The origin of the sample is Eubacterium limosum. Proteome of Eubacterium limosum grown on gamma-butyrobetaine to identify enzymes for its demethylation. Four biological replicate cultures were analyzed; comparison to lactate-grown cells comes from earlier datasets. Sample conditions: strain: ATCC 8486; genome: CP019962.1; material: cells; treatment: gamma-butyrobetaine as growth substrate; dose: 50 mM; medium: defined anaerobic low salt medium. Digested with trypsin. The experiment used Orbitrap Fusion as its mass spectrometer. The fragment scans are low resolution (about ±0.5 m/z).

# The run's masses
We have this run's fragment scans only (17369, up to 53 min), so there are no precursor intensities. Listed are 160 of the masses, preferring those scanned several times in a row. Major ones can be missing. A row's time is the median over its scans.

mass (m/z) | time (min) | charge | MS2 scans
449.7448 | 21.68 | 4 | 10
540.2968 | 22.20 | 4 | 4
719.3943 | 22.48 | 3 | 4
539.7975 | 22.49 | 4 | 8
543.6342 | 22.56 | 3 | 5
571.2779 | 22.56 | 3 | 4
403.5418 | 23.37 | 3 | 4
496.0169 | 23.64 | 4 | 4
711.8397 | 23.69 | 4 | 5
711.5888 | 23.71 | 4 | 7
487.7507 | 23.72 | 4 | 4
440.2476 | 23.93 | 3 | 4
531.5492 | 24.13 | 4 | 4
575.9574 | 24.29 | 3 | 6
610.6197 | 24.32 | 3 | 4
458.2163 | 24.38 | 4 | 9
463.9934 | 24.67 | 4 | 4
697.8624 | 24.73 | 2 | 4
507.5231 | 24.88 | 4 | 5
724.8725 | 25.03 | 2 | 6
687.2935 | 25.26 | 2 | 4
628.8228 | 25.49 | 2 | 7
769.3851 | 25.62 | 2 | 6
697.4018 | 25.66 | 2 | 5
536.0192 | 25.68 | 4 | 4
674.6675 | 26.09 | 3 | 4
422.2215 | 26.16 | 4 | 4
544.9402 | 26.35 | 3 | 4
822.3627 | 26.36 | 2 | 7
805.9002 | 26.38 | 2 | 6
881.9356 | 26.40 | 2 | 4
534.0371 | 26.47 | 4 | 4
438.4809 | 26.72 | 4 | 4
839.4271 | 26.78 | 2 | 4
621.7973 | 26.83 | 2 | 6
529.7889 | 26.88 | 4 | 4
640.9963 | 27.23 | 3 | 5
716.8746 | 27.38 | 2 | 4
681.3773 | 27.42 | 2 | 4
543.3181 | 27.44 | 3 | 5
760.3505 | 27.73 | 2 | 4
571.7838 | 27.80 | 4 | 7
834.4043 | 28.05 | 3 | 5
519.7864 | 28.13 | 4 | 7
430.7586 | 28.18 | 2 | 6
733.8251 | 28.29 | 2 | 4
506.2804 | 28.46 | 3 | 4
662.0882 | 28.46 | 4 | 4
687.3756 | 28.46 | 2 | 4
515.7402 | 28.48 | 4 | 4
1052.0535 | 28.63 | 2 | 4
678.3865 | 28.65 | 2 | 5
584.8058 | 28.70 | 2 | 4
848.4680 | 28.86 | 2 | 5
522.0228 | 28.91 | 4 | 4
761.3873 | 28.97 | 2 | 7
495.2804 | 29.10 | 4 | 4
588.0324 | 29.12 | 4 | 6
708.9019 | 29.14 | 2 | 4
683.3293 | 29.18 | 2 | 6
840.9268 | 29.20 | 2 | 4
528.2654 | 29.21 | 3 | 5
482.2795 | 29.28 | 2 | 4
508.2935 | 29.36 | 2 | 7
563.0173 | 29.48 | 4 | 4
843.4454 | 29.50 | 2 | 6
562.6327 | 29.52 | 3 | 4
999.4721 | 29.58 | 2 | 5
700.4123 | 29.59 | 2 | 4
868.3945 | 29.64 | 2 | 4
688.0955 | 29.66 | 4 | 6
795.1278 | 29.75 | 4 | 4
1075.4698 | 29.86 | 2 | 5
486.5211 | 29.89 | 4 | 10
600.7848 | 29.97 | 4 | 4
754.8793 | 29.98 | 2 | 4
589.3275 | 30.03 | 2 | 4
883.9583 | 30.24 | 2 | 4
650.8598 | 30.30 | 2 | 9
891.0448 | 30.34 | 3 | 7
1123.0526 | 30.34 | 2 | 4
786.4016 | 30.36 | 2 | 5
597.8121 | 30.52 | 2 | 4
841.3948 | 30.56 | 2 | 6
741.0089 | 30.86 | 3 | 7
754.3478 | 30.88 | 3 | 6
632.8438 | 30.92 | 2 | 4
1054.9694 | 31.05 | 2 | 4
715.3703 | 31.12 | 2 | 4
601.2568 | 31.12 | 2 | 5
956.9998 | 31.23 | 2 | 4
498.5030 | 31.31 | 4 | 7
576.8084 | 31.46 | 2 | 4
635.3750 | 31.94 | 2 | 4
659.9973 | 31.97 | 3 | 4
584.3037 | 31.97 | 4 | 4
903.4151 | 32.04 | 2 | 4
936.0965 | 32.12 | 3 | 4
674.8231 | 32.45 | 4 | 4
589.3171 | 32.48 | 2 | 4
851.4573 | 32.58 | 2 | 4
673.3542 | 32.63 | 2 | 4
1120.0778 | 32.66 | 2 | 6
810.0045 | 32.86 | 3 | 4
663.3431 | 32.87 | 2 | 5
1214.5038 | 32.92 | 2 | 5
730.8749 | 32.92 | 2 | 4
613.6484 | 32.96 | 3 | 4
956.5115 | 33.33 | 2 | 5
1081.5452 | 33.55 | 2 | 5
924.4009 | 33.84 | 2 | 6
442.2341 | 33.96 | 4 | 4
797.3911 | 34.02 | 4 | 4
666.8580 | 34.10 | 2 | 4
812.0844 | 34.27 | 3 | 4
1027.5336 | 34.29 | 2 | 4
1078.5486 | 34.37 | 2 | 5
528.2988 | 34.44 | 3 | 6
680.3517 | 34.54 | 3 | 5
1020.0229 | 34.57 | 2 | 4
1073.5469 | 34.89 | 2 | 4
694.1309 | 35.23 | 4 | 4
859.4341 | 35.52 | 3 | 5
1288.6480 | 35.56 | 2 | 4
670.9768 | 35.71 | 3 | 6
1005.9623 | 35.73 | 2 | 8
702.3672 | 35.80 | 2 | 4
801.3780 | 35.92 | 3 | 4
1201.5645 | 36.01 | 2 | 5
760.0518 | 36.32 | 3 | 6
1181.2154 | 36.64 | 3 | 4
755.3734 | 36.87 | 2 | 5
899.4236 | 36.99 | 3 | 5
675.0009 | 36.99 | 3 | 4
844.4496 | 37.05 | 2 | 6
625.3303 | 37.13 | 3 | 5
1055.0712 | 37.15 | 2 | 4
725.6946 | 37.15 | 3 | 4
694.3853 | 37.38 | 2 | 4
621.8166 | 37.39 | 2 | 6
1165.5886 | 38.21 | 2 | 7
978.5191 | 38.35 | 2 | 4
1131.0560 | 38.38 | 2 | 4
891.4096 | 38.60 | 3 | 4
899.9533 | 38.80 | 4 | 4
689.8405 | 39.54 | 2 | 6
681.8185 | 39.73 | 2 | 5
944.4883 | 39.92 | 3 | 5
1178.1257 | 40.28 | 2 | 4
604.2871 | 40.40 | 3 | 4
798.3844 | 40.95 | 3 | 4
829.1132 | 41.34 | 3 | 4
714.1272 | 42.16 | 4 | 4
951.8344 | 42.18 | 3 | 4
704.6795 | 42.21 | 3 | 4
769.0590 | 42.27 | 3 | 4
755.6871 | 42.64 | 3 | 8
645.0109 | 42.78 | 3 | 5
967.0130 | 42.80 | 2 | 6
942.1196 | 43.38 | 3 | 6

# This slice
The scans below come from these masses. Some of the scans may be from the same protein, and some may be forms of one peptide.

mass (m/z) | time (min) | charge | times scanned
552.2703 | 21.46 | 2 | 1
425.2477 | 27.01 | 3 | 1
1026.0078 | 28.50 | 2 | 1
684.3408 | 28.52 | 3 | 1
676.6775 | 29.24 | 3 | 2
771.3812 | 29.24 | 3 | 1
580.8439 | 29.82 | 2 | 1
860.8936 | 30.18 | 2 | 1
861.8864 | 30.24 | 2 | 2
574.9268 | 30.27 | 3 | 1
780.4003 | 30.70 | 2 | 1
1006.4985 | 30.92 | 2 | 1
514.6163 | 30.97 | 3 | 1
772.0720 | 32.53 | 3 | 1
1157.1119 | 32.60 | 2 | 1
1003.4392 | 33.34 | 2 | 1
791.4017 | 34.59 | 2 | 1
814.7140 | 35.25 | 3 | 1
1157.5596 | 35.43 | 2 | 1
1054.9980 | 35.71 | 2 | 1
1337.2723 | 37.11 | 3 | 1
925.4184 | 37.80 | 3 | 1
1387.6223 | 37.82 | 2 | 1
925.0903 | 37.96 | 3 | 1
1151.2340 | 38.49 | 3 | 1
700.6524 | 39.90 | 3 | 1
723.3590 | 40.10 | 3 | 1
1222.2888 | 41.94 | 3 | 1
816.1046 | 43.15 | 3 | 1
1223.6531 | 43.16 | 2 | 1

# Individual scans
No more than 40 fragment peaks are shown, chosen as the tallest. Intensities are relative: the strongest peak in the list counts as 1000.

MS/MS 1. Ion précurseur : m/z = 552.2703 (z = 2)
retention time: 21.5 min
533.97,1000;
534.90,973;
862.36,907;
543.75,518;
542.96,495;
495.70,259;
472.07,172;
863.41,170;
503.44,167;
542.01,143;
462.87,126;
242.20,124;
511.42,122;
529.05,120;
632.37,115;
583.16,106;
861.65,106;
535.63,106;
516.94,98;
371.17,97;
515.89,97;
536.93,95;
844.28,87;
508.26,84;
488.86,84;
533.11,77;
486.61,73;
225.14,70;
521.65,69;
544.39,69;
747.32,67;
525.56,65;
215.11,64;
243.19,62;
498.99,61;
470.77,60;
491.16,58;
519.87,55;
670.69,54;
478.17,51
What each peak is: {"y4": 503.44, "y5 +E": 632.37, "y6 +D": 747.32, "y7 +D": 862.36, "y8++ +Q": 495.70, "b2 +LQ": 242.20, "b4 +DD": 472.07, "b2-NH3": 225.14, "b5-H2O": 583.16, "p-H2O++": 543.75, "y7 iso1": 863.41}
Suggested sequence: LQDDENTLR - very high, 99%

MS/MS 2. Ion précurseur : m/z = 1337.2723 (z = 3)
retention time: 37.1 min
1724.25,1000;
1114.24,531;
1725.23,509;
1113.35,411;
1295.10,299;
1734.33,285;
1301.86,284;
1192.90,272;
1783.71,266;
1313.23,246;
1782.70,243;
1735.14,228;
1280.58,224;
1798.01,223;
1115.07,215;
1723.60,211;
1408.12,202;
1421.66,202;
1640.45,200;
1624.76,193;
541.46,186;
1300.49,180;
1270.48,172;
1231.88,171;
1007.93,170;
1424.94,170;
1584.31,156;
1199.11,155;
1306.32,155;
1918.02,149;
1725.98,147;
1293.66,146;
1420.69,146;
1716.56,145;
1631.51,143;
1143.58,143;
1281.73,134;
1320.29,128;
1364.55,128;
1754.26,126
What each peak is: {"y5": 541.46, "y11": 1143.58, "y14 +GGY": 1420.69, "y19++": 1007.93, "y21++ +PD": 1113.35, "y25++": 1300.49, "y27++ +IQ(+0.98)": 1421.66, "y31++": 1640.45, "y33++ +PA": 1724.25, "y34++ +F": 1798.01, "y34+++": 1199.11, "y35+++ +V": 1231.88, "y36+++ +D": 1270.48, "b12": 1280.58, "b24++": 1295.10, "b30++": 1584.31, "b37++": 1918.02, "b34-H2O++": 1754.26, "y23++ or y34-H2O+++": 1192.90, "b12 iso1": 1281.73}
Suggested sequence: SIDVFPAWGHGIQ(+0.98)TDGTPDC(+57.02)GC(+57.02)TDGGYTEAGLMGPIVR selected as M+1 - moderate, 65% / SIDVFPAWGHGIQTDGTPDC(+57.02)GC(+57.02)TDGGYTEAGLMGPIVR selected as M+2 - very low, 25%
The extra dalton could be deamidation or an isotope peak.

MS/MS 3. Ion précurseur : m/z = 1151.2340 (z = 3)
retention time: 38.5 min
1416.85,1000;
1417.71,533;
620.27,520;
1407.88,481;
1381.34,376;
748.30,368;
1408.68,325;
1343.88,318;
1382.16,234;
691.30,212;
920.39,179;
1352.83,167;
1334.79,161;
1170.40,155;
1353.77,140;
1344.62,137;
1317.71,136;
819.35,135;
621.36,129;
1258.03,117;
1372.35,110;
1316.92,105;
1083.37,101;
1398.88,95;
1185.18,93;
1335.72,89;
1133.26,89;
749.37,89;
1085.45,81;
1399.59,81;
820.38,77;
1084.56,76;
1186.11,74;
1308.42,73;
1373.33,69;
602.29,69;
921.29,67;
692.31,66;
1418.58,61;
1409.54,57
What each peak is: {"y6": 620.27, "y7 +A": 691.30, "y8 +G": 748.30, "y9 +A": 819.35, "y10 +T": 920.39, "y11 +Y": 1083.37, "y12 +S": 1170.40, "b22++": 1185.18, "b25++ +YTA": 1352.83, "b26++ +G": 1381.34, "b27++ +A": 1416.85, "y6-H2O": 602.29, "b25-H2O++": 1343.88, "b26-H2O++": 1372.35, "b27-H2O++": 1407.88, "b10-NH3 or b20++": 1085.45, "y6 iso1": 621.36, "y7 iso1": 692.31, "y8 iso1": 749.37, "y9 iso1": 820.38, "y10 iso1": 921.29}
Suggested sequence: DLETMNALVDPNKAEIVLSDISYTAGAPSSDSK - high, 90%

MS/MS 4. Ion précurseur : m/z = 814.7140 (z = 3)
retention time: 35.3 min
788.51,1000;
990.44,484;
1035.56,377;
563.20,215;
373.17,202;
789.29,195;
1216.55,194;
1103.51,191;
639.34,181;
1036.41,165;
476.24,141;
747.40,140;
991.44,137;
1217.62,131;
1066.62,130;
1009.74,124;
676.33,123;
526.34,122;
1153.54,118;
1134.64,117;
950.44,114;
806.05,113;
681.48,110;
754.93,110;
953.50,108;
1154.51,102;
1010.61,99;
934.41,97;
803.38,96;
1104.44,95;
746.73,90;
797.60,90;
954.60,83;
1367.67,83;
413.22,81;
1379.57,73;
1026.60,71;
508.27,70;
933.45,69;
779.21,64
What each peak is: {"y3 +PEK": 373.17, "y7": 803.38, "y8 +F": 950.44, "b11": 1216.55, "b12 +Y": 1379.57, "b13++ +I": 746.73, "b18++": 1035.56, "y8-NH3": 933.45, "b12-H2O++": 681.48, "b18-H2O++": 1026.60, "b11 iso1": 1217.62}
Suggested sequence: ILSYGSDYDTTYIFSDDIPEK - high, 90%

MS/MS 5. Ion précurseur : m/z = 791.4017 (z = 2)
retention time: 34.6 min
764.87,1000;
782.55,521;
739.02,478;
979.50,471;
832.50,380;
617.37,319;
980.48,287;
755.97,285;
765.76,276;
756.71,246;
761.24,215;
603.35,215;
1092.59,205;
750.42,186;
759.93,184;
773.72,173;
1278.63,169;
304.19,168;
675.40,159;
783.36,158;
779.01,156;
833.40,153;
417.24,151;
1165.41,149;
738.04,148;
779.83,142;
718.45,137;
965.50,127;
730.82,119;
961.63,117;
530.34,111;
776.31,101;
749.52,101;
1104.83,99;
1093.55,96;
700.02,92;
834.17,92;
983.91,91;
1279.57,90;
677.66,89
What each peak is: {"y2 +ER": 304.19, "y3 +I": 417.24, "y4 +L": 530.34, "y5 +S": 617.37, "y6 +T": 718.45, "y7 +N": 832.50, "y8 +F": 979.50, "y9 +L": 1092.59, "y11++ +EQ": 675.40, "b5": 603.35, "b6 +F": 750.42, "b8 +NT": 965.50, "b10 +SL": 1165.41, "b11 +I": 1278.63, "p-H2O++": 782.55, "y7 iso1": 833.40, "y8 iso1": 980.48, "y9 iso1": 1093.55, "b11 iso1": 1279.57}
Suggested sequence: TMEQLFNTSLIER - very high, 99%

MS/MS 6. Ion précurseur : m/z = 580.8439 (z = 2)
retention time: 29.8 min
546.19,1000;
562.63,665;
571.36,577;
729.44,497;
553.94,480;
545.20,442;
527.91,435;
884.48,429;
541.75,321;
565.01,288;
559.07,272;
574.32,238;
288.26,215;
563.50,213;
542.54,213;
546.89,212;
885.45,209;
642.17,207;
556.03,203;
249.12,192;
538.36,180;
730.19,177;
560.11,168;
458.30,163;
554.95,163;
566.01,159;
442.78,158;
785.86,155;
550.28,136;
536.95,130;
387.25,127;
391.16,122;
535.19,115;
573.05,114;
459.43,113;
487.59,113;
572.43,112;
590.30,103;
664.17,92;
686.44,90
What each peak is: {"y2 +LR": 288.26, "y3 +V": 387.25, "y4 +A": 458.30, "y5 +I": 571.36, "y8 +NQA": 884.48, "y8++": 442.78, "b3 +YIN": 391.16, "b5 +QA": 590.30, "a2": 249.12, "y5 iso1": 572.43, "y8 iso1": 885.45}
Suggested sequence: YINQAIAVLR - very high, 99%

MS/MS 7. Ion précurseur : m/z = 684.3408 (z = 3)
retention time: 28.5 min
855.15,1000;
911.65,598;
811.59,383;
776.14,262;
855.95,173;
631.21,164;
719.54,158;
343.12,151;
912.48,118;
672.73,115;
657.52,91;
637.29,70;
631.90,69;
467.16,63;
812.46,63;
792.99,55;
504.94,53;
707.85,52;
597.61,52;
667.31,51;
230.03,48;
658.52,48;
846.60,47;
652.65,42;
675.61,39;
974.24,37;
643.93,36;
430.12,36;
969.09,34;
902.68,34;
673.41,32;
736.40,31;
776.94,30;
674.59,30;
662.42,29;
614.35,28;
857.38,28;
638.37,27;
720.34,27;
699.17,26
What each peak is: {"y3 +EYR": 467.16, "y5 +GI": 637.29, "y11++": 662.42, "y12++ +N": 719.54, "y13++ +L": 776.14, "y14++ +A": 811.59, "y15++ +S": 855.15, "y16++ +L": 911.65, "y17++ +D": 969.09, "b2 +ND": 230.03, "b3 +L": 343.12, "b4 +S": 430.12, "b6 +AL": 614.35, "b12++": 643.93, "b13++ +Q": 707.85, "b14++ +G": 736.40, "b15++ +I": 792.99, "y5 iso1": 638.37}
Suggested sequence: NDLSALNESVKDQGIEYR - very high, 99%

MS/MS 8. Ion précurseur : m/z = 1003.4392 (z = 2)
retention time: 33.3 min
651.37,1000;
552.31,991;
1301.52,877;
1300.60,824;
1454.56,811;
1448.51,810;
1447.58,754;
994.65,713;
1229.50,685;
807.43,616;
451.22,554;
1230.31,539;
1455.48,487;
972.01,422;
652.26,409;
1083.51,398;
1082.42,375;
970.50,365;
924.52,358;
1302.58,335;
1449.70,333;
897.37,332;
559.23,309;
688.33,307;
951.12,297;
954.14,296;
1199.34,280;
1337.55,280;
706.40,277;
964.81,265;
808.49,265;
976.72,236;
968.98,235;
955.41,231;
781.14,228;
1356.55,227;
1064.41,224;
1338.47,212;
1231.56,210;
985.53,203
What each peak is: {"y3 +FER": 451.22, "y4 +T": 552.31, "y5 +V": 651.37, "y7 +GV": 807.43, "y9 +C(+57.02)D": 1082.42, "y10 +M(+15.99)": 1229.50, "y11 +A": 1300.60, "y12 +F": 1447.58, "y13++ +L": 781.14, "b6": 559.23, "b7 +F": 706.40, "b9 +AM(+15.99)": 924.52, "b11 +C(+57.02)D": 1199.34, "b14 +GVV": 1454.56, "y9-H2O": 1064.41, "b7-H2O": 688.33, "b13-H2O": 1337.55, "p-H2O++": 994.65, "y5 iso1": 652.26, "y7 iso1": 808.49, "y10 iso1": 1230.31, "b13-H2O iso1": 1338.47, "y12 iso1": 1448.51, "b14 iso1": 1455.48}
Suggested sequence: GGDDTLFAM(+15.99)C(+57.02)DGVVTFER - very high, 99%

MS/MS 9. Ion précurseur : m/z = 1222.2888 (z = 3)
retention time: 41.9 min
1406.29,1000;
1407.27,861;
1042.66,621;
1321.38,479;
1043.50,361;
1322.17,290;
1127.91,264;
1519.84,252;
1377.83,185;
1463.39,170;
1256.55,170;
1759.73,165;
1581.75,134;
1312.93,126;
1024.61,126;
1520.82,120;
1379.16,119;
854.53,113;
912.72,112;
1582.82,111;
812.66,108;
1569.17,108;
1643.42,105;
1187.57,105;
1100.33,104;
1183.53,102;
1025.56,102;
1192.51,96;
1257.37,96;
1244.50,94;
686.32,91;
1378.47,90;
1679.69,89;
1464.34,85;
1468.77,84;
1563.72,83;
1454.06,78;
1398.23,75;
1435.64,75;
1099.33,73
What each peak is: {"y14++": 812.66, "y18++": 1042.66, "y19++ +L": 1099.33, "y20++ +G": 1127.91, "y21++ +E": 1192.51, "y22++ +E": 1256.55, "y23++ +E": 1321.38, "y25++ +GI": 1406.29, "y28++ +VLL": 1569.17, "b8": 854.53, "b10 +GI": 1024.61, "b14": 1468.77, "b15 +L": 1581.75, "b32++": 1759.73, "b15-H2O": 1563.72, "b26-NH3++": 1435.64, "y16++ or b17-H2O++": 912.72, "b10 iso1": 1025.56, "b15 iso1": 1582.82}
Suggested sequence: SIVTQVLLGIEEEGLPYSLEEKDNNDGVELAYK - high, 90%

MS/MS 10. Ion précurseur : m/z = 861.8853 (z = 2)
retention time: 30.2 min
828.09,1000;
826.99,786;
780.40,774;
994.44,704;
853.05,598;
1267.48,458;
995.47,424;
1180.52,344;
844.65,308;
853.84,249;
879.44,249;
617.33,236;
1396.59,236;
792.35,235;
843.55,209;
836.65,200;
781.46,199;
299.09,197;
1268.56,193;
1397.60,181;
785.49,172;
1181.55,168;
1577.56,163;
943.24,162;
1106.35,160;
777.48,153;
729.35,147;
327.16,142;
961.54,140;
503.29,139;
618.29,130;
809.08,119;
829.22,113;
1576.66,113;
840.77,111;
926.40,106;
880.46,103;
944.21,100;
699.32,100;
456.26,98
What each peak is: {"y4": 503.29, "y5 +N": 617.33, "y6 +Y": 780.40, "y7 +V": 879.44, "y8 +D": 994.44, "y9 +W": 1180.52, "y10 +S": 1267.48, "y11 +E": 1396.59, "y11++": 699.32, "b2 +YY": 327.16, "b3 +E": 456.26, "b5 +SW": 729.35, "b7 +DV": 943.24, "b8 +Y": 1106.35, "b12": 1576.66, "a2": 299.09, "p-H2O++": 853.05, "y6 iso1": 781.46, "y7 iso1": 880.46, "b7 iso1": 944.21, "y8 iso1": 995.47, "y9 iso1": 1181.55, "y10 iso1": 1268.56, "y11 iso1": 1397.60}
Suggested sequence: YYESWDVYNEQVK - very high, 99%

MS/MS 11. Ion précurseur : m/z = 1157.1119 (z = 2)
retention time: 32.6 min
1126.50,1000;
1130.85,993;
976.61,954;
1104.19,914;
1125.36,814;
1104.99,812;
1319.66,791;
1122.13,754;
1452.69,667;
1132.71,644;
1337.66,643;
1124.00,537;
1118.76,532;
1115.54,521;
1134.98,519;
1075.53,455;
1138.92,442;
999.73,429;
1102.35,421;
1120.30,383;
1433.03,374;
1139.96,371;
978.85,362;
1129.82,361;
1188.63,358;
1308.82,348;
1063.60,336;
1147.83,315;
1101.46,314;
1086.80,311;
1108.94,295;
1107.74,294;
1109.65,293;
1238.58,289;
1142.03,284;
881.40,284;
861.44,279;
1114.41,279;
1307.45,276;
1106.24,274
What each peak is: {"y9": 861.44, "y10 +D": 976.61, "y11 +V": 1075.53, "y12 +L": 1188.63, "y13 +M": 1319.66, "b9": 881.40, "b12 +LML": 1238.58, "b13 +V": 1337.66, "b14 +D": 1452.69, "p-H2O++": 1147.83}
Suggested sequence: IVSGGTDNHLMLVDVSTVGLTGK - high, 90%

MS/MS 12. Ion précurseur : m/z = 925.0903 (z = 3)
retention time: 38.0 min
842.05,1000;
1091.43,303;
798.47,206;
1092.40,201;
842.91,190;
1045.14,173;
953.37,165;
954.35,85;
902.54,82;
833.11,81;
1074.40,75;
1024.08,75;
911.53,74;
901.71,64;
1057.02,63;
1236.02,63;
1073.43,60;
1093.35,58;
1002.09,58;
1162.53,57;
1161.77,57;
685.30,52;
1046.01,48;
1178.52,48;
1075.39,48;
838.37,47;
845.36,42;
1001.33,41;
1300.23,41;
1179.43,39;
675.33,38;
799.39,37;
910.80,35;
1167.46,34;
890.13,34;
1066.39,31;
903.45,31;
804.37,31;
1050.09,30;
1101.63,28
What each peak is: {"y5": 675.33, "y6 +Y": 838.37, "y7 +D": 953.37, "y8 +I": 1066.39, "y9 +T": 1167.46, "y13++": 798.47, "y14++ +S": 842.05, "y17++ +YGV": 1001.33, "y18++ +S": 1045.14, "y19++ +I": 1101.63, "b5": 685.30, "b9": 1091.43, "b10 +S": 1178.52, "b18++": 1050.09, "b22++": 1300.23, "y14-H2O++": 833.11, "b9-H2O": 1073.43, "y7 iso1": 954.35, "b9 iso1": 1092.40, "b10 iso1": 1179.43}
Suggested sequence: YFNFISYGVSPDSETIDYEELER - high, 90%

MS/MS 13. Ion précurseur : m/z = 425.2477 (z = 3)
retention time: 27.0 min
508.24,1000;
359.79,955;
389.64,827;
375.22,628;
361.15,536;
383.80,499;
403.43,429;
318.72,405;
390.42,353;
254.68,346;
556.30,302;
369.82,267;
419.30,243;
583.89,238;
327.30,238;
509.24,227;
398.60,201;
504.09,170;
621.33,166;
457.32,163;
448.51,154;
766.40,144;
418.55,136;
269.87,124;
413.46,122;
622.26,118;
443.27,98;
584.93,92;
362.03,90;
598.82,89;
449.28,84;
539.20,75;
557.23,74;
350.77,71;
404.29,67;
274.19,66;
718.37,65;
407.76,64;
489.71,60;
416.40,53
What each peak is: {"y2 +VR": 274.19, "y3 +S": 361.15, "y4 +F": 508.24, "y4++": 254.68, "y5 +L": 621.33, "y6 +P": 718.37, "y6++": 359.79, "b5": 556.30, "b6++ +P": 327.30, "b7 +L": 766.40, "b7++": 383.80, "b8++ +F": 457.32, "y6-H2O++": 350.77, "y8-H2O++": 443.27, "b5-NH3": 539.20, "p-H2O+++": 419.30, "y3 iso1": 362.03, "y4 iso1": 509.24, "b5 iso1": 557.23}
Suggested sequence: LKENAPLFSVR - very high, 99%

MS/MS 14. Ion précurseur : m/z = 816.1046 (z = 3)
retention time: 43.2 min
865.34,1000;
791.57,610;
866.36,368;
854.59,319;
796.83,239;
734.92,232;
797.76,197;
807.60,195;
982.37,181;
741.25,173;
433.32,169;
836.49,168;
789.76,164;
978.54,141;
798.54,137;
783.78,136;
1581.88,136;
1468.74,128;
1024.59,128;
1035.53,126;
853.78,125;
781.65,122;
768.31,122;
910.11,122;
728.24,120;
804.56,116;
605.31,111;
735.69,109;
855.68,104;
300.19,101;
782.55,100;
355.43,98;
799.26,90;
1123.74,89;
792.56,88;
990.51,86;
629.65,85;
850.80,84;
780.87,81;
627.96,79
Compared with scan 9, the neutral mass is about 1218.55 Da lighter. Recurring here: scan 9's b8, b10, b14 and b15. Moved by the same mass, divided by the ion's charge: scan 9's y18++ to 433.32 (y7++ here), y25++ to 796.83 (y14++ here).
What each peak is: {"y5": 605.31, "y6 +Y": 768.31, "y7 +P": 865.34, "y7++": 433.32, "y8 +L": 978.54, "y9 +G": 1035.53, "y14++": 796.83, "y15++ +L": 853.78, "y16++ +L": 910.11, "y20++": 1123.74, "b3 +SIV": 300.19, "b8": 854.59, "b10 +GI": 1024.59, "b14": 1468.74, "b14++": 734.92, "b15 +L": 1581.88, "b15++": 791.57, "b8-H2O": 836.49, "b8 iso1": 855.68, "y7 iso1": 866.36}
Suggested sequence: SIVTQVLLGIEEEGLPYSLEEK - very high, 99%

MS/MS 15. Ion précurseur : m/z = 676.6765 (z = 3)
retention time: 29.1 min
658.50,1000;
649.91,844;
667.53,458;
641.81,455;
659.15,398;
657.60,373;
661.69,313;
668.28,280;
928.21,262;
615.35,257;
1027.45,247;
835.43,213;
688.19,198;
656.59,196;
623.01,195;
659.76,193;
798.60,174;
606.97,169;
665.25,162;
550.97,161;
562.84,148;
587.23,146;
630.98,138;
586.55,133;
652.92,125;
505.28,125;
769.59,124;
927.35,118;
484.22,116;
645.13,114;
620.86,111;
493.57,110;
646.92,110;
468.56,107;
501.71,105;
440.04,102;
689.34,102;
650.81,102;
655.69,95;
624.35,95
What each peak is: {"y5": 587.23, "y6 +T": 688.19, "y9++ +GQQ": 501.71, "y10++ +V": 550.97, "y11++ +A": 586.55, "y18+++": 657.60, "b9": 928.21, "b10 +V": 1027.45, "b12++ +GQ": 606.97, "b16++": 835.43, "b10-H2O++": 505.28, "b13-H2O++": 661.69, "b18++ or y8-NH3": 927.35, "y6 iso1": 689.34}
Suggested sequence: GYDLHVDGAVGQQTDLAIR - high, 90%

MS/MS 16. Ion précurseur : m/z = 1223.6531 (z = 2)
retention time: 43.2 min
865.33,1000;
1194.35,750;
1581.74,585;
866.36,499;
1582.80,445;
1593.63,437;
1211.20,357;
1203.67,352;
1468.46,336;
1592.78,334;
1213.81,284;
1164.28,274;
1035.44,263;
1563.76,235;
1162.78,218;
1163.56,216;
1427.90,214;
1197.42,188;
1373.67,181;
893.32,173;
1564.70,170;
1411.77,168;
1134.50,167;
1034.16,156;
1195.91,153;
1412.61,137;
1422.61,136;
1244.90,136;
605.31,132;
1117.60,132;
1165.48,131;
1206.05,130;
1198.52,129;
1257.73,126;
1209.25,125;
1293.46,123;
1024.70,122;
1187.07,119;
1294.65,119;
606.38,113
Same neutral mass as scan 14, at another charge and at about the same time. Shared peaks include that scan's b10, b14, b15, y5, y7 and y9.
What each peak is: {"y5": 605.31, "y7 +PY": 865.33, "y9 +GL": 1035.44, "y10 +E": 1164.28, "y11 +E": 1293.46, "y12 +E": 1422.61, "y14 +GI": 1592.78, "b10": 1024.70, "b13 +EEE": 1411.77, "b14 +G": 1468.46, "b15 +L": 1581.74, "b9-H2O": 893.32, "b15-H2O": 1563.76, "y7 iso1": 866.36, "y11 iso1": 1294.65, "b13 iso1": 1412.61, "b15-H2O iso1": 1564.70, "b15 iso1": 1582.80}
Suggested sequence: SIVTQVLLGIEEEGLPYSLEEK - high, 90%

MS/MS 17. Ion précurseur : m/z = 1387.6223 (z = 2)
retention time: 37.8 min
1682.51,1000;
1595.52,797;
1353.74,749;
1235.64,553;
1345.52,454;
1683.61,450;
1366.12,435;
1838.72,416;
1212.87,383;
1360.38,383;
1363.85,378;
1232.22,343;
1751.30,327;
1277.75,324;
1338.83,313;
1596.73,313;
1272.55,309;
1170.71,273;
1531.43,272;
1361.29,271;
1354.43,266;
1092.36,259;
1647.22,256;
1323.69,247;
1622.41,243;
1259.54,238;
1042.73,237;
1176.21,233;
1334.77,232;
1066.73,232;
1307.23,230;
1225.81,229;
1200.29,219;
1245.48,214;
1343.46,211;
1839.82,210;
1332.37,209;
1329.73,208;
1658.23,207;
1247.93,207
What each peak is: {"y13": 1595.52, "y14 +S": 1682.51, "y16 +GV": 1838.72, "b9": 1092.36, "b11-NH3": 1259.54, "y14 iso1": 1683.61, "y16 iso1": 1839.82}
Suggested sequence: YFN(+0.98)FISYGVSPDSETIDYEELER - low, 50% / anything else - low, 50%

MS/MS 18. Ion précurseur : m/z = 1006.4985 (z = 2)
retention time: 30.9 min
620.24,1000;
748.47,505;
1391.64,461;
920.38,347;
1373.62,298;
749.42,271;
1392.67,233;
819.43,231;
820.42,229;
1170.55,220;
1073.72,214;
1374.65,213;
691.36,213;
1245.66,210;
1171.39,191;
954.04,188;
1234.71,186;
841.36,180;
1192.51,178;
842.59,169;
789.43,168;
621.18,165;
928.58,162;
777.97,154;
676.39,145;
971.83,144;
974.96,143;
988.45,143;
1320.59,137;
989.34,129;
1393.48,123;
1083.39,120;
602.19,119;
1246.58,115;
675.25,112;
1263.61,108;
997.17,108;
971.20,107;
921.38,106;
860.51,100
What each peak is: {"y6": 620.24, "y7 +A": 691.36, "y8 +G": 748.47, "y9 +A": 819.43, "y10 +T": 920.38, "y11 +Y": 1083.39, "y12 +S": 1170.55, "b8": 841.36, "b9 +S": 928.58, "b11 +YT": 1192.51, "b12 +A": 1263.61, "b13 +G": 1320.59, "b14 +A": 1391.64, "y6-H2O": 602.19, "b12-H2O": 1245.66, "b14-H2O": 1373.62, "p-H2O++": 997.17, "y6 iso1": 621.18, "y8 iso1": 749.42, "y10 iso1": 921.38, "y12 iso1": 1171.39, "b12-H2O iso1": 1246.58, "b14-H2O iso1": 1374.65, "b14 iso1": 1392.67}
Suggested sequence: AEIVLSDISYTAGAPSSDSK selected as M+1 - high, 90%

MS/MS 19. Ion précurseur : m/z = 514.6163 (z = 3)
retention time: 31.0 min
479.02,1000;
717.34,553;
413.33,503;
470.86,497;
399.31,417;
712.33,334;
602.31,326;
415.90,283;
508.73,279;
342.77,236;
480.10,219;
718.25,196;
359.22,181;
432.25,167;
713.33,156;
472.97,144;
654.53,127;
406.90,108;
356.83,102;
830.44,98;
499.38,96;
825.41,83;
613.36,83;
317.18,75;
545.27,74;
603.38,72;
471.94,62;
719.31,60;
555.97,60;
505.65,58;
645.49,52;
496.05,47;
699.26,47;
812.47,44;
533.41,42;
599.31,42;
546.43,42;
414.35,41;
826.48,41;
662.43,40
What each peak is: {"y3 +LGK": 317.18, "y4 +D": 432.25, "y5 +L": 545.27, "y6 +G": 602.31, "y7 +D": 717.34, "y7++": 359.22, "y8 +L": 830.44, "y8++": 415.90, "y13++": 654.53, "b6": 599.31, "b7 +I": 712.33, "b7++": 356.83, "b8 +L": 825.41, "b8++": 413.33, "b9++ +D": 470.86, "b10++ +G": 499.38, "b11++ +L": 555.97, "b12++ +D": 613.36, "y8-H2O++": 406.90, "p-H2O+++": 508.73, "y6 iso1": 603.38, "b7 iso1": 713.33, "y7 iso1": 718.25, "b8 iso1": 826.48}
Suggested sequence: AYVHGAILDGLDLGK - very high, 99%

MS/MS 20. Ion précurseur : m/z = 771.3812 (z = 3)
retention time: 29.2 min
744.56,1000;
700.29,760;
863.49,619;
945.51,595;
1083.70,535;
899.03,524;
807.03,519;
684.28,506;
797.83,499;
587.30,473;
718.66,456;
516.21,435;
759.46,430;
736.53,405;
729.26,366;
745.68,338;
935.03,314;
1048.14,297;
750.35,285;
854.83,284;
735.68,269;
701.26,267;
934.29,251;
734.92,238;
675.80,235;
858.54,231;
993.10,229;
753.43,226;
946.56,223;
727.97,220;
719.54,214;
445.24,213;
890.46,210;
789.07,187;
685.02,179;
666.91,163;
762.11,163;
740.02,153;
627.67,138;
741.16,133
What each peak is: {"y4": 445.24, "y5 +A": 516.21, "y6 +A": 587.30, "y7 +I": 700.29, "y9 +SA": 858.54, "y10 +S": 945.51, "b12++": 627.67, "b13++ +L": 684.28, "b14++ +S": 727.97, "b16++ +SA": 807.03, "b17++ +I": 863.49, "b18++ +A": 899.03, "b19++ +A": 934.29, "b21++ +NL": 1048.14, "b22++ +A": 1083.70, "y8-H2O": 753.43, "a7": 750.35, "y7 iso1": 701.26, "y10 iso1": 946.56}
Suggested sequence: VDNPNTHGTGC(+57.02)TLSSAIAANLAK - high, 90%

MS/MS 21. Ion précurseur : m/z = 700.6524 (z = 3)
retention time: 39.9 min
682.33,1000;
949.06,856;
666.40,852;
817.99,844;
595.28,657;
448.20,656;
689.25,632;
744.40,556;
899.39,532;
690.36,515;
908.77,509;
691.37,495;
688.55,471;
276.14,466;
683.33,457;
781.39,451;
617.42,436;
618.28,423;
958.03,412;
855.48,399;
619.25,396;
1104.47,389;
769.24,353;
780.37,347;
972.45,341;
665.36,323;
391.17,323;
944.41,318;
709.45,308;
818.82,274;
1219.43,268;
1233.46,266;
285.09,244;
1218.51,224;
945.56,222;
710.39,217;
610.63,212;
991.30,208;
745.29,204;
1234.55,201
What each peak is: {"y2 +TR": 276.14, "y3 +D": 391.17, "y4 +G": 448.20, "y5 +F": 595.28, "y6 +S": 682.33, "y7 +S": 769.24, "y17++": 908.77, "y18++ +V": 958.03, "b3 +NAV": 285.09, "b10": 972.45, "b12 +MD": 1218.51, "b13++ +L": 666.40, "b17++": 855.48, "b15-H2O++": 744.40, "b16-H2O++": 817.99, "y6 iso1": 683.33}
Suggested sequence: NAVDMGAEAIMDLSSFGDTR - very high, 99%

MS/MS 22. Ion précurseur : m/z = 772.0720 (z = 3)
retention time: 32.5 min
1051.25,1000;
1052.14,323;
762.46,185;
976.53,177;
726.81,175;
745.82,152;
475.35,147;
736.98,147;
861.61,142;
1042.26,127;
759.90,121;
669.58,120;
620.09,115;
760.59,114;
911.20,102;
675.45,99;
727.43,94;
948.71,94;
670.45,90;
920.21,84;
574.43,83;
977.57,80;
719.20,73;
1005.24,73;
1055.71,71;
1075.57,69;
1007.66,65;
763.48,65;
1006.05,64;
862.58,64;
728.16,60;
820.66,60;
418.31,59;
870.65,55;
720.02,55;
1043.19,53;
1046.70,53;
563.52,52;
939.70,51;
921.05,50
What each peak is: {"y4": 418.31, "y5 +G": 475.35, "y6 +V": 574.43, "y7 +T": 675.45, "y8 +S": 762.46, "y9 +V": 861.61, "y10 +D": 976.53, "y21++": 1051.25, "b16++": 820.66, "b14++ or b8-H2O": 727.43, "y8 iso1": 763.48, "y9 iso1": 862.58}
Suggested sequence: IVSGGTDN(+0.98)HLMLVDVSTVGLTGK - moderate, 65% / IVSGGTDNHLMLVDVSTVGLTGK selected as M+1 - very low, 10% / anything else - very low, 25%
The extra dalton could be deamidation or an isotope peak.

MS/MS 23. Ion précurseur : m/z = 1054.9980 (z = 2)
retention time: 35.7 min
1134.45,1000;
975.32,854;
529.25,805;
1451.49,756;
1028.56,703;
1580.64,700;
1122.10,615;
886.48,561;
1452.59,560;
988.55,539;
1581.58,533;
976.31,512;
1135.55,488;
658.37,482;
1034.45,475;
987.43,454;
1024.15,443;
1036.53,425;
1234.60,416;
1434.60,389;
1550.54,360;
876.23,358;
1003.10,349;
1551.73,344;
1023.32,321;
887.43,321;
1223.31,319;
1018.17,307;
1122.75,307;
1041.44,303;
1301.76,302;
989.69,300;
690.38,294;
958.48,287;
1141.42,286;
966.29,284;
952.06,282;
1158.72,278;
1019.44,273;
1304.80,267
What each peak is: {"y5": 529.25, "y6 +E": 658.37, "y8 +DI": 886.48, "y9 +T": 987.43, "y10 +F": 1134.45, "y14": 1550.54, "b6": 690.38, "b8 +DA": 876.23, "b9 +V": 975.32, "b11 +FT": 1223.31, "b13 +DI": 1451.49, "b14 +E": 1580.64, "y8 iso1": 887.43, "b9 iso1": 976.31, "y10 iso1": 1135.55, "b13 iso1": 1452.59, "y14 iso1": 1551.73, "b14 iso1": 1581.58}
Suggested sequence: MVEAQMDAVFTDIEPDAVK - very high, 99%

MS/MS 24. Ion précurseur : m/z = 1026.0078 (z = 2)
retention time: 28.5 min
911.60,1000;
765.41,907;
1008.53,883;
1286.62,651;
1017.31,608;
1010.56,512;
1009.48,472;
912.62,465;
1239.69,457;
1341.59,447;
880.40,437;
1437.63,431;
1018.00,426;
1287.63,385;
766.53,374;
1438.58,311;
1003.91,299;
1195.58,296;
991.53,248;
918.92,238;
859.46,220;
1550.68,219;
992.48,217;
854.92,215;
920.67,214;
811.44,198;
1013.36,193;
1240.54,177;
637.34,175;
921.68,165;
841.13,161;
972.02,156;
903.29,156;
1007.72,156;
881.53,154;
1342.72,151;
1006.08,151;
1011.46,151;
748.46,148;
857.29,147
Same neutral mass as scan 7, at another charge and at about the same time. Shared peaks include that scan's y5, y14++, y15++ and y16++.
What each peak is: {"y5": 637.34, "y6 +Q": 765.41, "y7 +D": 880.40, "y8 +K": 1008.53, "y12": 1437.63, "y13 +L": 1550.68, "y14++ +A": 811.44, "y15++ +S": 854.92, "y16++ +L": 911.60, "b8": 857.29, "b12": 1286.62, "y8-NH3": 991.53, "p-H2O++": 1017.31, "y6 iso1": 766.53, "y7 iso1": 881.53, "y8 iso1": 1009.48, "b12 iso1": 1287.63, "y12 iso1": 1438.58}
Suggested sequence: NDLSALNESVKDQGIEYR - very high, 99%

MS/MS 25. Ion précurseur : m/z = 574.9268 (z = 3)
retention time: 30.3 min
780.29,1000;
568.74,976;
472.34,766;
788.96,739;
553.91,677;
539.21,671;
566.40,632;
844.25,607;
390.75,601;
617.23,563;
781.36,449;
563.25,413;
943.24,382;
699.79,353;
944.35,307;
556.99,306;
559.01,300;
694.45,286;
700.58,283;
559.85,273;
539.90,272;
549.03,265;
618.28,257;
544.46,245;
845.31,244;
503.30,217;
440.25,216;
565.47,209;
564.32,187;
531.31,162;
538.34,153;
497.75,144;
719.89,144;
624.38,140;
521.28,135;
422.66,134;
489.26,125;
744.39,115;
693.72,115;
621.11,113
The same neutral mass as scan 10, in a different charge state and at about the same time. The peaks in common include that scan's b7, y4 and y5.
What each peak is: {"y4": 503.30, "y5 +N": 617.23, "y6++ +Y": 390.75, "y7++ +V": 440.25, "y8++ +D": 497.75, "b6": 844.25, "b6++": 422.66, "b7 +V": 943.24, "b7++": 472.34, "b8++ +Y": 553.91, "b12++": 788.96, "y6 or y12++": 780.29, "y5 iso1": 618.28, "b6 iso1": 845.31}
Suggested sequence: YYESWDVYNEQVK - high, 90%

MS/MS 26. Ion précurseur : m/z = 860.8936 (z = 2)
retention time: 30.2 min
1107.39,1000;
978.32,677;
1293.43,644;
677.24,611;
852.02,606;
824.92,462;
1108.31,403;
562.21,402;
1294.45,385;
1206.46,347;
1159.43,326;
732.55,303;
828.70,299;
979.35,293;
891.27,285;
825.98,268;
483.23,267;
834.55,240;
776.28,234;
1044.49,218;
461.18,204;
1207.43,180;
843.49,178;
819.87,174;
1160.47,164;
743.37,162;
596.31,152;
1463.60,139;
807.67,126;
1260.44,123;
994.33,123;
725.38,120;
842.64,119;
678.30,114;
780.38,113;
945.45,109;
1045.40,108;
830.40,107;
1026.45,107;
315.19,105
What each peak is: {"y4": 461.18, "y5 +T": 562.21, "y6 +D": 677.24, "y7 +V": 776.28, "y8 +D": 891.27, "y9 +S": 978.32, "y10 +E": 1107.39, "y11 +V": 1206.46, "y12 +S": 1293.43, "y14 +GL": 1463.60, "y14++": 732.55, "b3 +AWG": 315.19, "b7": 743.37, "b8 +S": 830.40, "b9 +D": 945.45, "b10 +V": 1044.49, "b11 +D": 1159.43, "b12 +T": 1260.44, "b6-H2O": 596.31, "b7-H2O": 725.38, "b10-H2O": 1026.45, "p-H2O++": 852.02, "y6 iso1": 678.30, "y9 iso1": 979.35, "b10 iso1": 1045.40, "y10 iso1": 1108.31, "b11 iso1": 1160.47, "y11 iso1": 1207.43, "y12 iso1": 1294.45}
Suggested sequence: AWGLSVESDVDTGNDR - moderate, 65% / AWGISVESDVDTGNDR - very low, 35%
Leucine and isoleucine cannot be told apart here.

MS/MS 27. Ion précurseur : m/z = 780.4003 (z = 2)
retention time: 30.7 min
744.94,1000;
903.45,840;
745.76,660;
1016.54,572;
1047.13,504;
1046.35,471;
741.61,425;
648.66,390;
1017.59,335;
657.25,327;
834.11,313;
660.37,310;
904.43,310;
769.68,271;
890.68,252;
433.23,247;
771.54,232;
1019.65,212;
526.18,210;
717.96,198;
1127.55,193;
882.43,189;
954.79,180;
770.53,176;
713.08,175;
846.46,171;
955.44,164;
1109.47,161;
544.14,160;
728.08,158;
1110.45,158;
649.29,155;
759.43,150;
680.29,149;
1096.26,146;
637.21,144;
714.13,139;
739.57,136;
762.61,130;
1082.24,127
What each peak is: {"y4": 433.23, "y6 +NI": 660.37, "y7 +V": 759.43, "y8 +S": 846.46, "y9 +G": 903.45, "y10 +L": 1016.54, "y13++ +DDI": 680.29, "b5": 544.14, "b6 +L": 657.25, "b11": 1127.55, "b5-H2O": 526.18, "b9-H2O": 882.43, "b11-H2O": 1109.47, "p-H2O++": 771.54, "y9 iso1": 904.43, "y10 iso1": 1017.59}
Suggested sequence: EADDILGSVNITANK - very high, 99%

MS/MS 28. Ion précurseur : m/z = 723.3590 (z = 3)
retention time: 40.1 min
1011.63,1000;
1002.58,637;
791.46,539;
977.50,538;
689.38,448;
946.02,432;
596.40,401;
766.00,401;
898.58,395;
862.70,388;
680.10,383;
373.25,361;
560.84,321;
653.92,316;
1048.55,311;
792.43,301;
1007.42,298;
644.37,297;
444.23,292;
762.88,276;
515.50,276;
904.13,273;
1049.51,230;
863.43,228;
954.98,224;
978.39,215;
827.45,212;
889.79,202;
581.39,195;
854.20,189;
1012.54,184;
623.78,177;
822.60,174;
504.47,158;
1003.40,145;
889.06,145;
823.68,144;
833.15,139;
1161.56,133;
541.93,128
What each peak is: {"y3 +LIK": 373.25, "y4 +A": 444.23, "y6 +EA": 644.37, "y7 +F": 791.46, "y9 +DA": 977.50, "y10 +A": 1048.55, "y11 +I": 1161.56, "y11++": 581.39, "b9": 1007.42, "b9++": 504.47, "b10++ +I": 560.84, "b11++ +A": 596.40, "b12++ +D": 653.92, "b13++ +A": 689.38, "b14++ +F": 762.88, "b15++ +E": 827.45, "b17++ +AA": 898.58, "b18++ +L": 954.98, "b19++ +I": 1011.63, "b18-H2O++": 946.02, "b19-H2O++": 1002.58, "y7 iso1": 792.43, "y9 iso1": 978.39, "y10 iso1": 1049.51}
Suggested sequence: GMKEEDMSVIADAFEAALIK - very high, 99%

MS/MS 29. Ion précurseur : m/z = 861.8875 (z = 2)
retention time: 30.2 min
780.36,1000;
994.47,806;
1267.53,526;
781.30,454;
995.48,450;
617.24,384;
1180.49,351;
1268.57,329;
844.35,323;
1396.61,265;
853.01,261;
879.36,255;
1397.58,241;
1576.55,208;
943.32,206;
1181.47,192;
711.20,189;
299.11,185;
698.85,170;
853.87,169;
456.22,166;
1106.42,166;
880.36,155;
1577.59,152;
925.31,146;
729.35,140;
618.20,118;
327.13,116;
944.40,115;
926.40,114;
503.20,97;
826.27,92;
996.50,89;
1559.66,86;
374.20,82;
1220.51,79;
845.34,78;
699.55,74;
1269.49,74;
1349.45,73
Same neutral mass as scan 25, at another charge and at about the same time. The peaks in common include that scan's b6, b7, y4 and y5.
What each peak is: {"y3 +QVK": 374.20, "y4 +E": 503.20, "y5 +N": 617.24, "y6 +Y": 780.36, "y7 +V": 879.36, "y8 +D": 994.47, "y9 +W": 1180.49, "y10 +S": 1267.53, "y11 +E": 1396.61, "y11++": 698.85, "y12 +Y": 1559.66, "b2 +YY": 327.13, "b3 +E": 456.22, "b5 +SW": 729.35, "b6 +D": 844.35, "b7 +V": 943.32, "b8 +Y": 1106.42, "b9 +N": 1220.51, "b10 +E": 1349.45, "b12 +QV": 1576.55, "b5-H2O": 711.20, "b6-H2O": 826.27, "b7-H2O": 925.31, "a2": 299.11, "p-H2O++": 853.01, "y5 iso1": 618.20, "y6 iso1": 781.30, "b6 iso1": 845.34, "y7 iso1": 880.36, "b7 iso1": 944.40, "y8 iso1": 995.48, "y9 iso1": 1181.47, "y10 iso1": 1268.57, "y11 iso1": 1397.58, "b12 iso1": 1577.59}
Suggested sequence: YYESWDVYNEQVK - very high, 99%

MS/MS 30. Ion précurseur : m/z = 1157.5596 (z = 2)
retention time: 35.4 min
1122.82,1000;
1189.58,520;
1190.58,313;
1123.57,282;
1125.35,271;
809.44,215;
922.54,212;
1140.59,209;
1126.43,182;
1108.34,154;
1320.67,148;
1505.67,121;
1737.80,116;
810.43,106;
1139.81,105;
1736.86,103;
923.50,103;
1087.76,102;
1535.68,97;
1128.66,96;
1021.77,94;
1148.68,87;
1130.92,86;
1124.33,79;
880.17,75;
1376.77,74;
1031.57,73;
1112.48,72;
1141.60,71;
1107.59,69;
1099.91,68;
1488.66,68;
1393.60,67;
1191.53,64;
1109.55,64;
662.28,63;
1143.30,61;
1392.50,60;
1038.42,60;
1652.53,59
What each peak is: {"y6": 662.28, "y7 +F": 809.44, "y8 +I": 922.54, "y9 +V": 1021.77, "y11 +PA": 1189.58, "y12 +M": 1320.67, "y14 +TN": 1535.68, "y16 +SN": 1736.86, "b8": 880.17, "b10 +NM": 1125.35, "b13 +PAV": 1392.50, "b14 +I": 1505.67, "b15 +F": 1652.53, "b10-H2O": 1107.59, "b10-NH3": 1108.34, "b14-NH3": 1488.66, "p-H2O++": 1148.68, "y7 iso1": 810.43, "y8 iso1": 923.50, "b10 iso1": 1126.43, "y11 iso1": 1190.58, "y16 iso1": 1737.80}
Suggested sequence: ADYEVSNTNMPAVIFETGSIR - high, 90%

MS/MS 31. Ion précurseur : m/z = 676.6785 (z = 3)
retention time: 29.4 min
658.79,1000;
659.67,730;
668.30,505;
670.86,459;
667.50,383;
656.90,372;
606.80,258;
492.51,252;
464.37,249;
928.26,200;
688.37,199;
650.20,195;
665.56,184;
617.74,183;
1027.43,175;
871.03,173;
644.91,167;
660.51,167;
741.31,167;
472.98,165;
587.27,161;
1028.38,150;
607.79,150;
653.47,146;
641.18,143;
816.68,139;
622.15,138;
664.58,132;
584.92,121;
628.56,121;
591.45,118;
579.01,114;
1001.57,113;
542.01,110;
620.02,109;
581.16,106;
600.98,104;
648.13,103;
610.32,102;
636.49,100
Same precursor as scan 15 and at about the same time. The peaks in common include that scan's b9, b10, b12++, y5 and y6.
What each peak is: {"y5": 587.27, "y6 +T": 688.37, "y9 +GQQ": 1001.57, "b9": 928.26, "b10 +V": 1027.43, "b12++ +GQ": 606.80, "b17++": 871.03}
Suggested sequence: GYDLHVDGAVGQQTDLAIR - high, 90%

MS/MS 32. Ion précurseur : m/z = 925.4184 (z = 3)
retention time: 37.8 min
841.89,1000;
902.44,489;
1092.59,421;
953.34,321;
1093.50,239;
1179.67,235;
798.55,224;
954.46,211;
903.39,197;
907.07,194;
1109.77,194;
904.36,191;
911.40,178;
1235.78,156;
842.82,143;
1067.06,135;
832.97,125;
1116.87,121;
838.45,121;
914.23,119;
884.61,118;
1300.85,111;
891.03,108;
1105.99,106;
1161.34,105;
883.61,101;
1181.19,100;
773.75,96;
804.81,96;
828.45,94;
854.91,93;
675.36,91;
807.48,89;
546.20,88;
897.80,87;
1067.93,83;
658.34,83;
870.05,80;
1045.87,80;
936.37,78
Against scan 12, the neutral mass is about 0.98 Da heavier. Recurring here: scan 12's y5, y6, y7, y13++ and y14++.
What each peak is: {"y4": 546.20, "y5 +E": 675.36, "y6 +Y": 838.45, "y7 +D": 953.34, "y13++": 798.55, "y14++ +S": 841.89, "b9": 1092.59, "b14++": 804.81, "b15++ +T": 854.91, "b22++": 1300.85, "b16-H2O++": 902.44, "b19-H2O++": 1105.99, "y5-NH3 or a5": 658.34, "b10 or b20++": 1179.67, "y7 iso1": 954.46, "b9 iso1": 1093.50}
Suggested sequence: YFN(+0.98)FISYGVSPDSETIDYEELER - moderate, 80% / anything else - very low, 20%

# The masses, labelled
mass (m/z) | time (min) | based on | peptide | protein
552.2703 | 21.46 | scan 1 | LQDDENTLR | Glycerol dehydratase (A0AAC9QSM3)
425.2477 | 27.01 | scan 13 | LKENAPLFSVR | Glycerol dehydratase (A0AAC9QSM3)
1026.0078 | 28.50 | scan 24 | NDLSALNESVKDQGIEYR | Lipoprotein (A0AAC9W2D7)
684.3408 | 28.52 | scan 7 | NDLSALNESVKDQGIEYR | Lipoprotein (A0AAC9W2D7)
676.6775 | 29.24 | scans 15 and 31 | GYDLHVDGAVGQQTDLAIR | N-acetylmuramoyl-L-alanine amidase (A0AAC9QYG7)
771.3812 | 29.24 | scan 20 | VDNPNTHGTGC(+57.02)TLSSAIAANLAK | Hydroxymethylpyrimidine/phosphomethylpyrimidine kinase (A0AAC9W396)
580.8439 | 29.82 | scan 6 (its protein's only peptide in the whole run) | YINQAIAVLR | dnaG (rests on one peptide)
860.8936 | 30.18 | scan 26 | AWGLSVESDVDTGNDR (I or L uncertain) | N-acetylmuramoyl-L-alanine amidase (A0AAC9QYG7)
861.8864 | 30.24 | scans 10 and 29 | YYESWDVYNEQVK | Lipoprotein (A0AAC9W2D7)
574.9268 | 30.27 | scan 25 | YYESWDVYNEQVK | Lipoprotein (A0AAC9W2D7)
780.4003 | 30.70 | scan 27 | EADDILGSVNITANK | glyA
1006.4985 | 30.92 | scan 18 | AEIVLSDISYTAGAPSSDSK selected as M+1 | Lipoprotein (A0AAC9W2D7)
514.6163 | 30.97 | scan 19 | AYVHGAILDGLDLGK | Hydroxymethylpyrimidine/phosphomethylpyrimidine kinase (A0AAC9W396)
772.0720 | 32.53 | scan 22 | IVSGGTDN(+0.98)HLMLVDVSTVGLTGK (uncertain) | glyA, if the peptide is right
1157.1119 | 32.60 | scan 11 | IVSGGTDNHLMLVDVSTVGLTGK | glyA
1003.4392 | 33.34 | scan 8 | GGDDTLFAM(+15.99)C(+57.02)DGVVTFER | rpmA
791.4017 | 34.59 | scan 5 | TMEQLFNTSLIER | HTH lysR-type domain-containing protein (A0AAC9QS31)
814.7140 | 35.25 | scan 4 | ILSYGSDYDTTYIFSDDIPEK | Metal-dependent hydrolase (A0A6N3CUK4)
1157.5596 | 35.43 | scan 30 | ADYEVSNTNMPAVIFETGSIR | N-acetylmuramoyl-L-alanine amidase (A0AAC9QYG7)
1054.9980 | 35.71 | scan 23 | MVEAQMDAVFTDIEPDAVK | Hydroxymethylpyrimidine/phosphomethylpyrimidine kinase (A0AAC9W396)
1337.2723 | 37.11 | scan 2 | SIDVFPAWGHGIQ(+0.98)TDGTPDC(+57.02)GC(+57.02)TDGGYTEAGLMGPIVR selected as M+1 (uncertain) | N-acetylmuramoyl-L-alanine amidase (A0AAC9QYG7)
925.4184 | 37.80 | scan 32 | YFN(+0.98)FISYGVSPDSETIDYEELER (uncertain) | glyA, if the peptide is right
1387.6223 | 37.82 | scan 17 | YFN(+0.98)FISYGVSPDSETIDYEELER (uncertain) | glyA, if the peptide is right
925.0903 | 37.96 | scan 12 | YFNFISYGVSPDSETIDYEELER | glyA
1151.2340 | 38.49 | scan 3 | DLETMNALVDPNKAEIVLSDISYTAGAPSSDSK | Lipoprotein (A0AAC9W2D7)
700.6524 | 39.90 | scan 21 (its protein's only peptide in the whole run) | NAVDMGAEAIMDLSSFGDTR | thiC (rests on one peptide)
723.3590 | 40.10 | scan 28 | GMKEEDMSVIADAFEAALIK | glyA
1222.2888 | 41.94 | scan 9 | SIVTQVLLGIEEEGLPYSLEEKDNNDGVELAYK | Glycerol dehydratase (A0AAC9QSM3)
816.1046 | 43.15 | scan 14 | SIVTQVLLGIEEEGLPYSLEEK | Glycerol dehydratase (A0AAC9QSM3)
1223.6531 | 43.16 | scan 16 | SIVTQVLLGIEEEGLPYSLEEK | Glycerol dehydratase (A0AAC9QSM3)

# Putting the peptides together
- Scans 1, 9, 13, 14 and 16: 4 peptides of Glycerol dehydratase (B2M23_06155, A0AAC9QSM3). These scans cover residues 24-56 and 80-99 of its 121 residues.
- Scans 2, 15, 26, 30 and 31: 4 peptides of N-acetylmuramoyl-L-alanine amidase (B2M23_20745, A0AAC9QYG7). These scans cover residues 2-39, 47-62, 130-150 and 288-306 of its 330 residues.
- Scans 3, 7, 10, 18, 24, 25 and 29: 4 peptides of Lipoprotein (B2M23_08570, A0AAC9W2D7). These scans cover residues 67-99 and 116-146 of its 167 residues.
- Scans 11, 12, 27 and 28: 4 peptides of Serine hydroxymethyltransferase (glyA, A0AAC9QUD8). These scans cover residues 137-159, 305-342 and 369-388 of its 409 residues. Scans 17, 22 and 32 may belong here too.
- Scans 19, 20 and 23: 3 peptides of Hydroxymethylpyrimidine/phosphomethylpyrimidine kinase (B2M23_09900, A0AAC9W396). These scans cover residues 57-75, 199-221 and 234-248 of its 261 residues.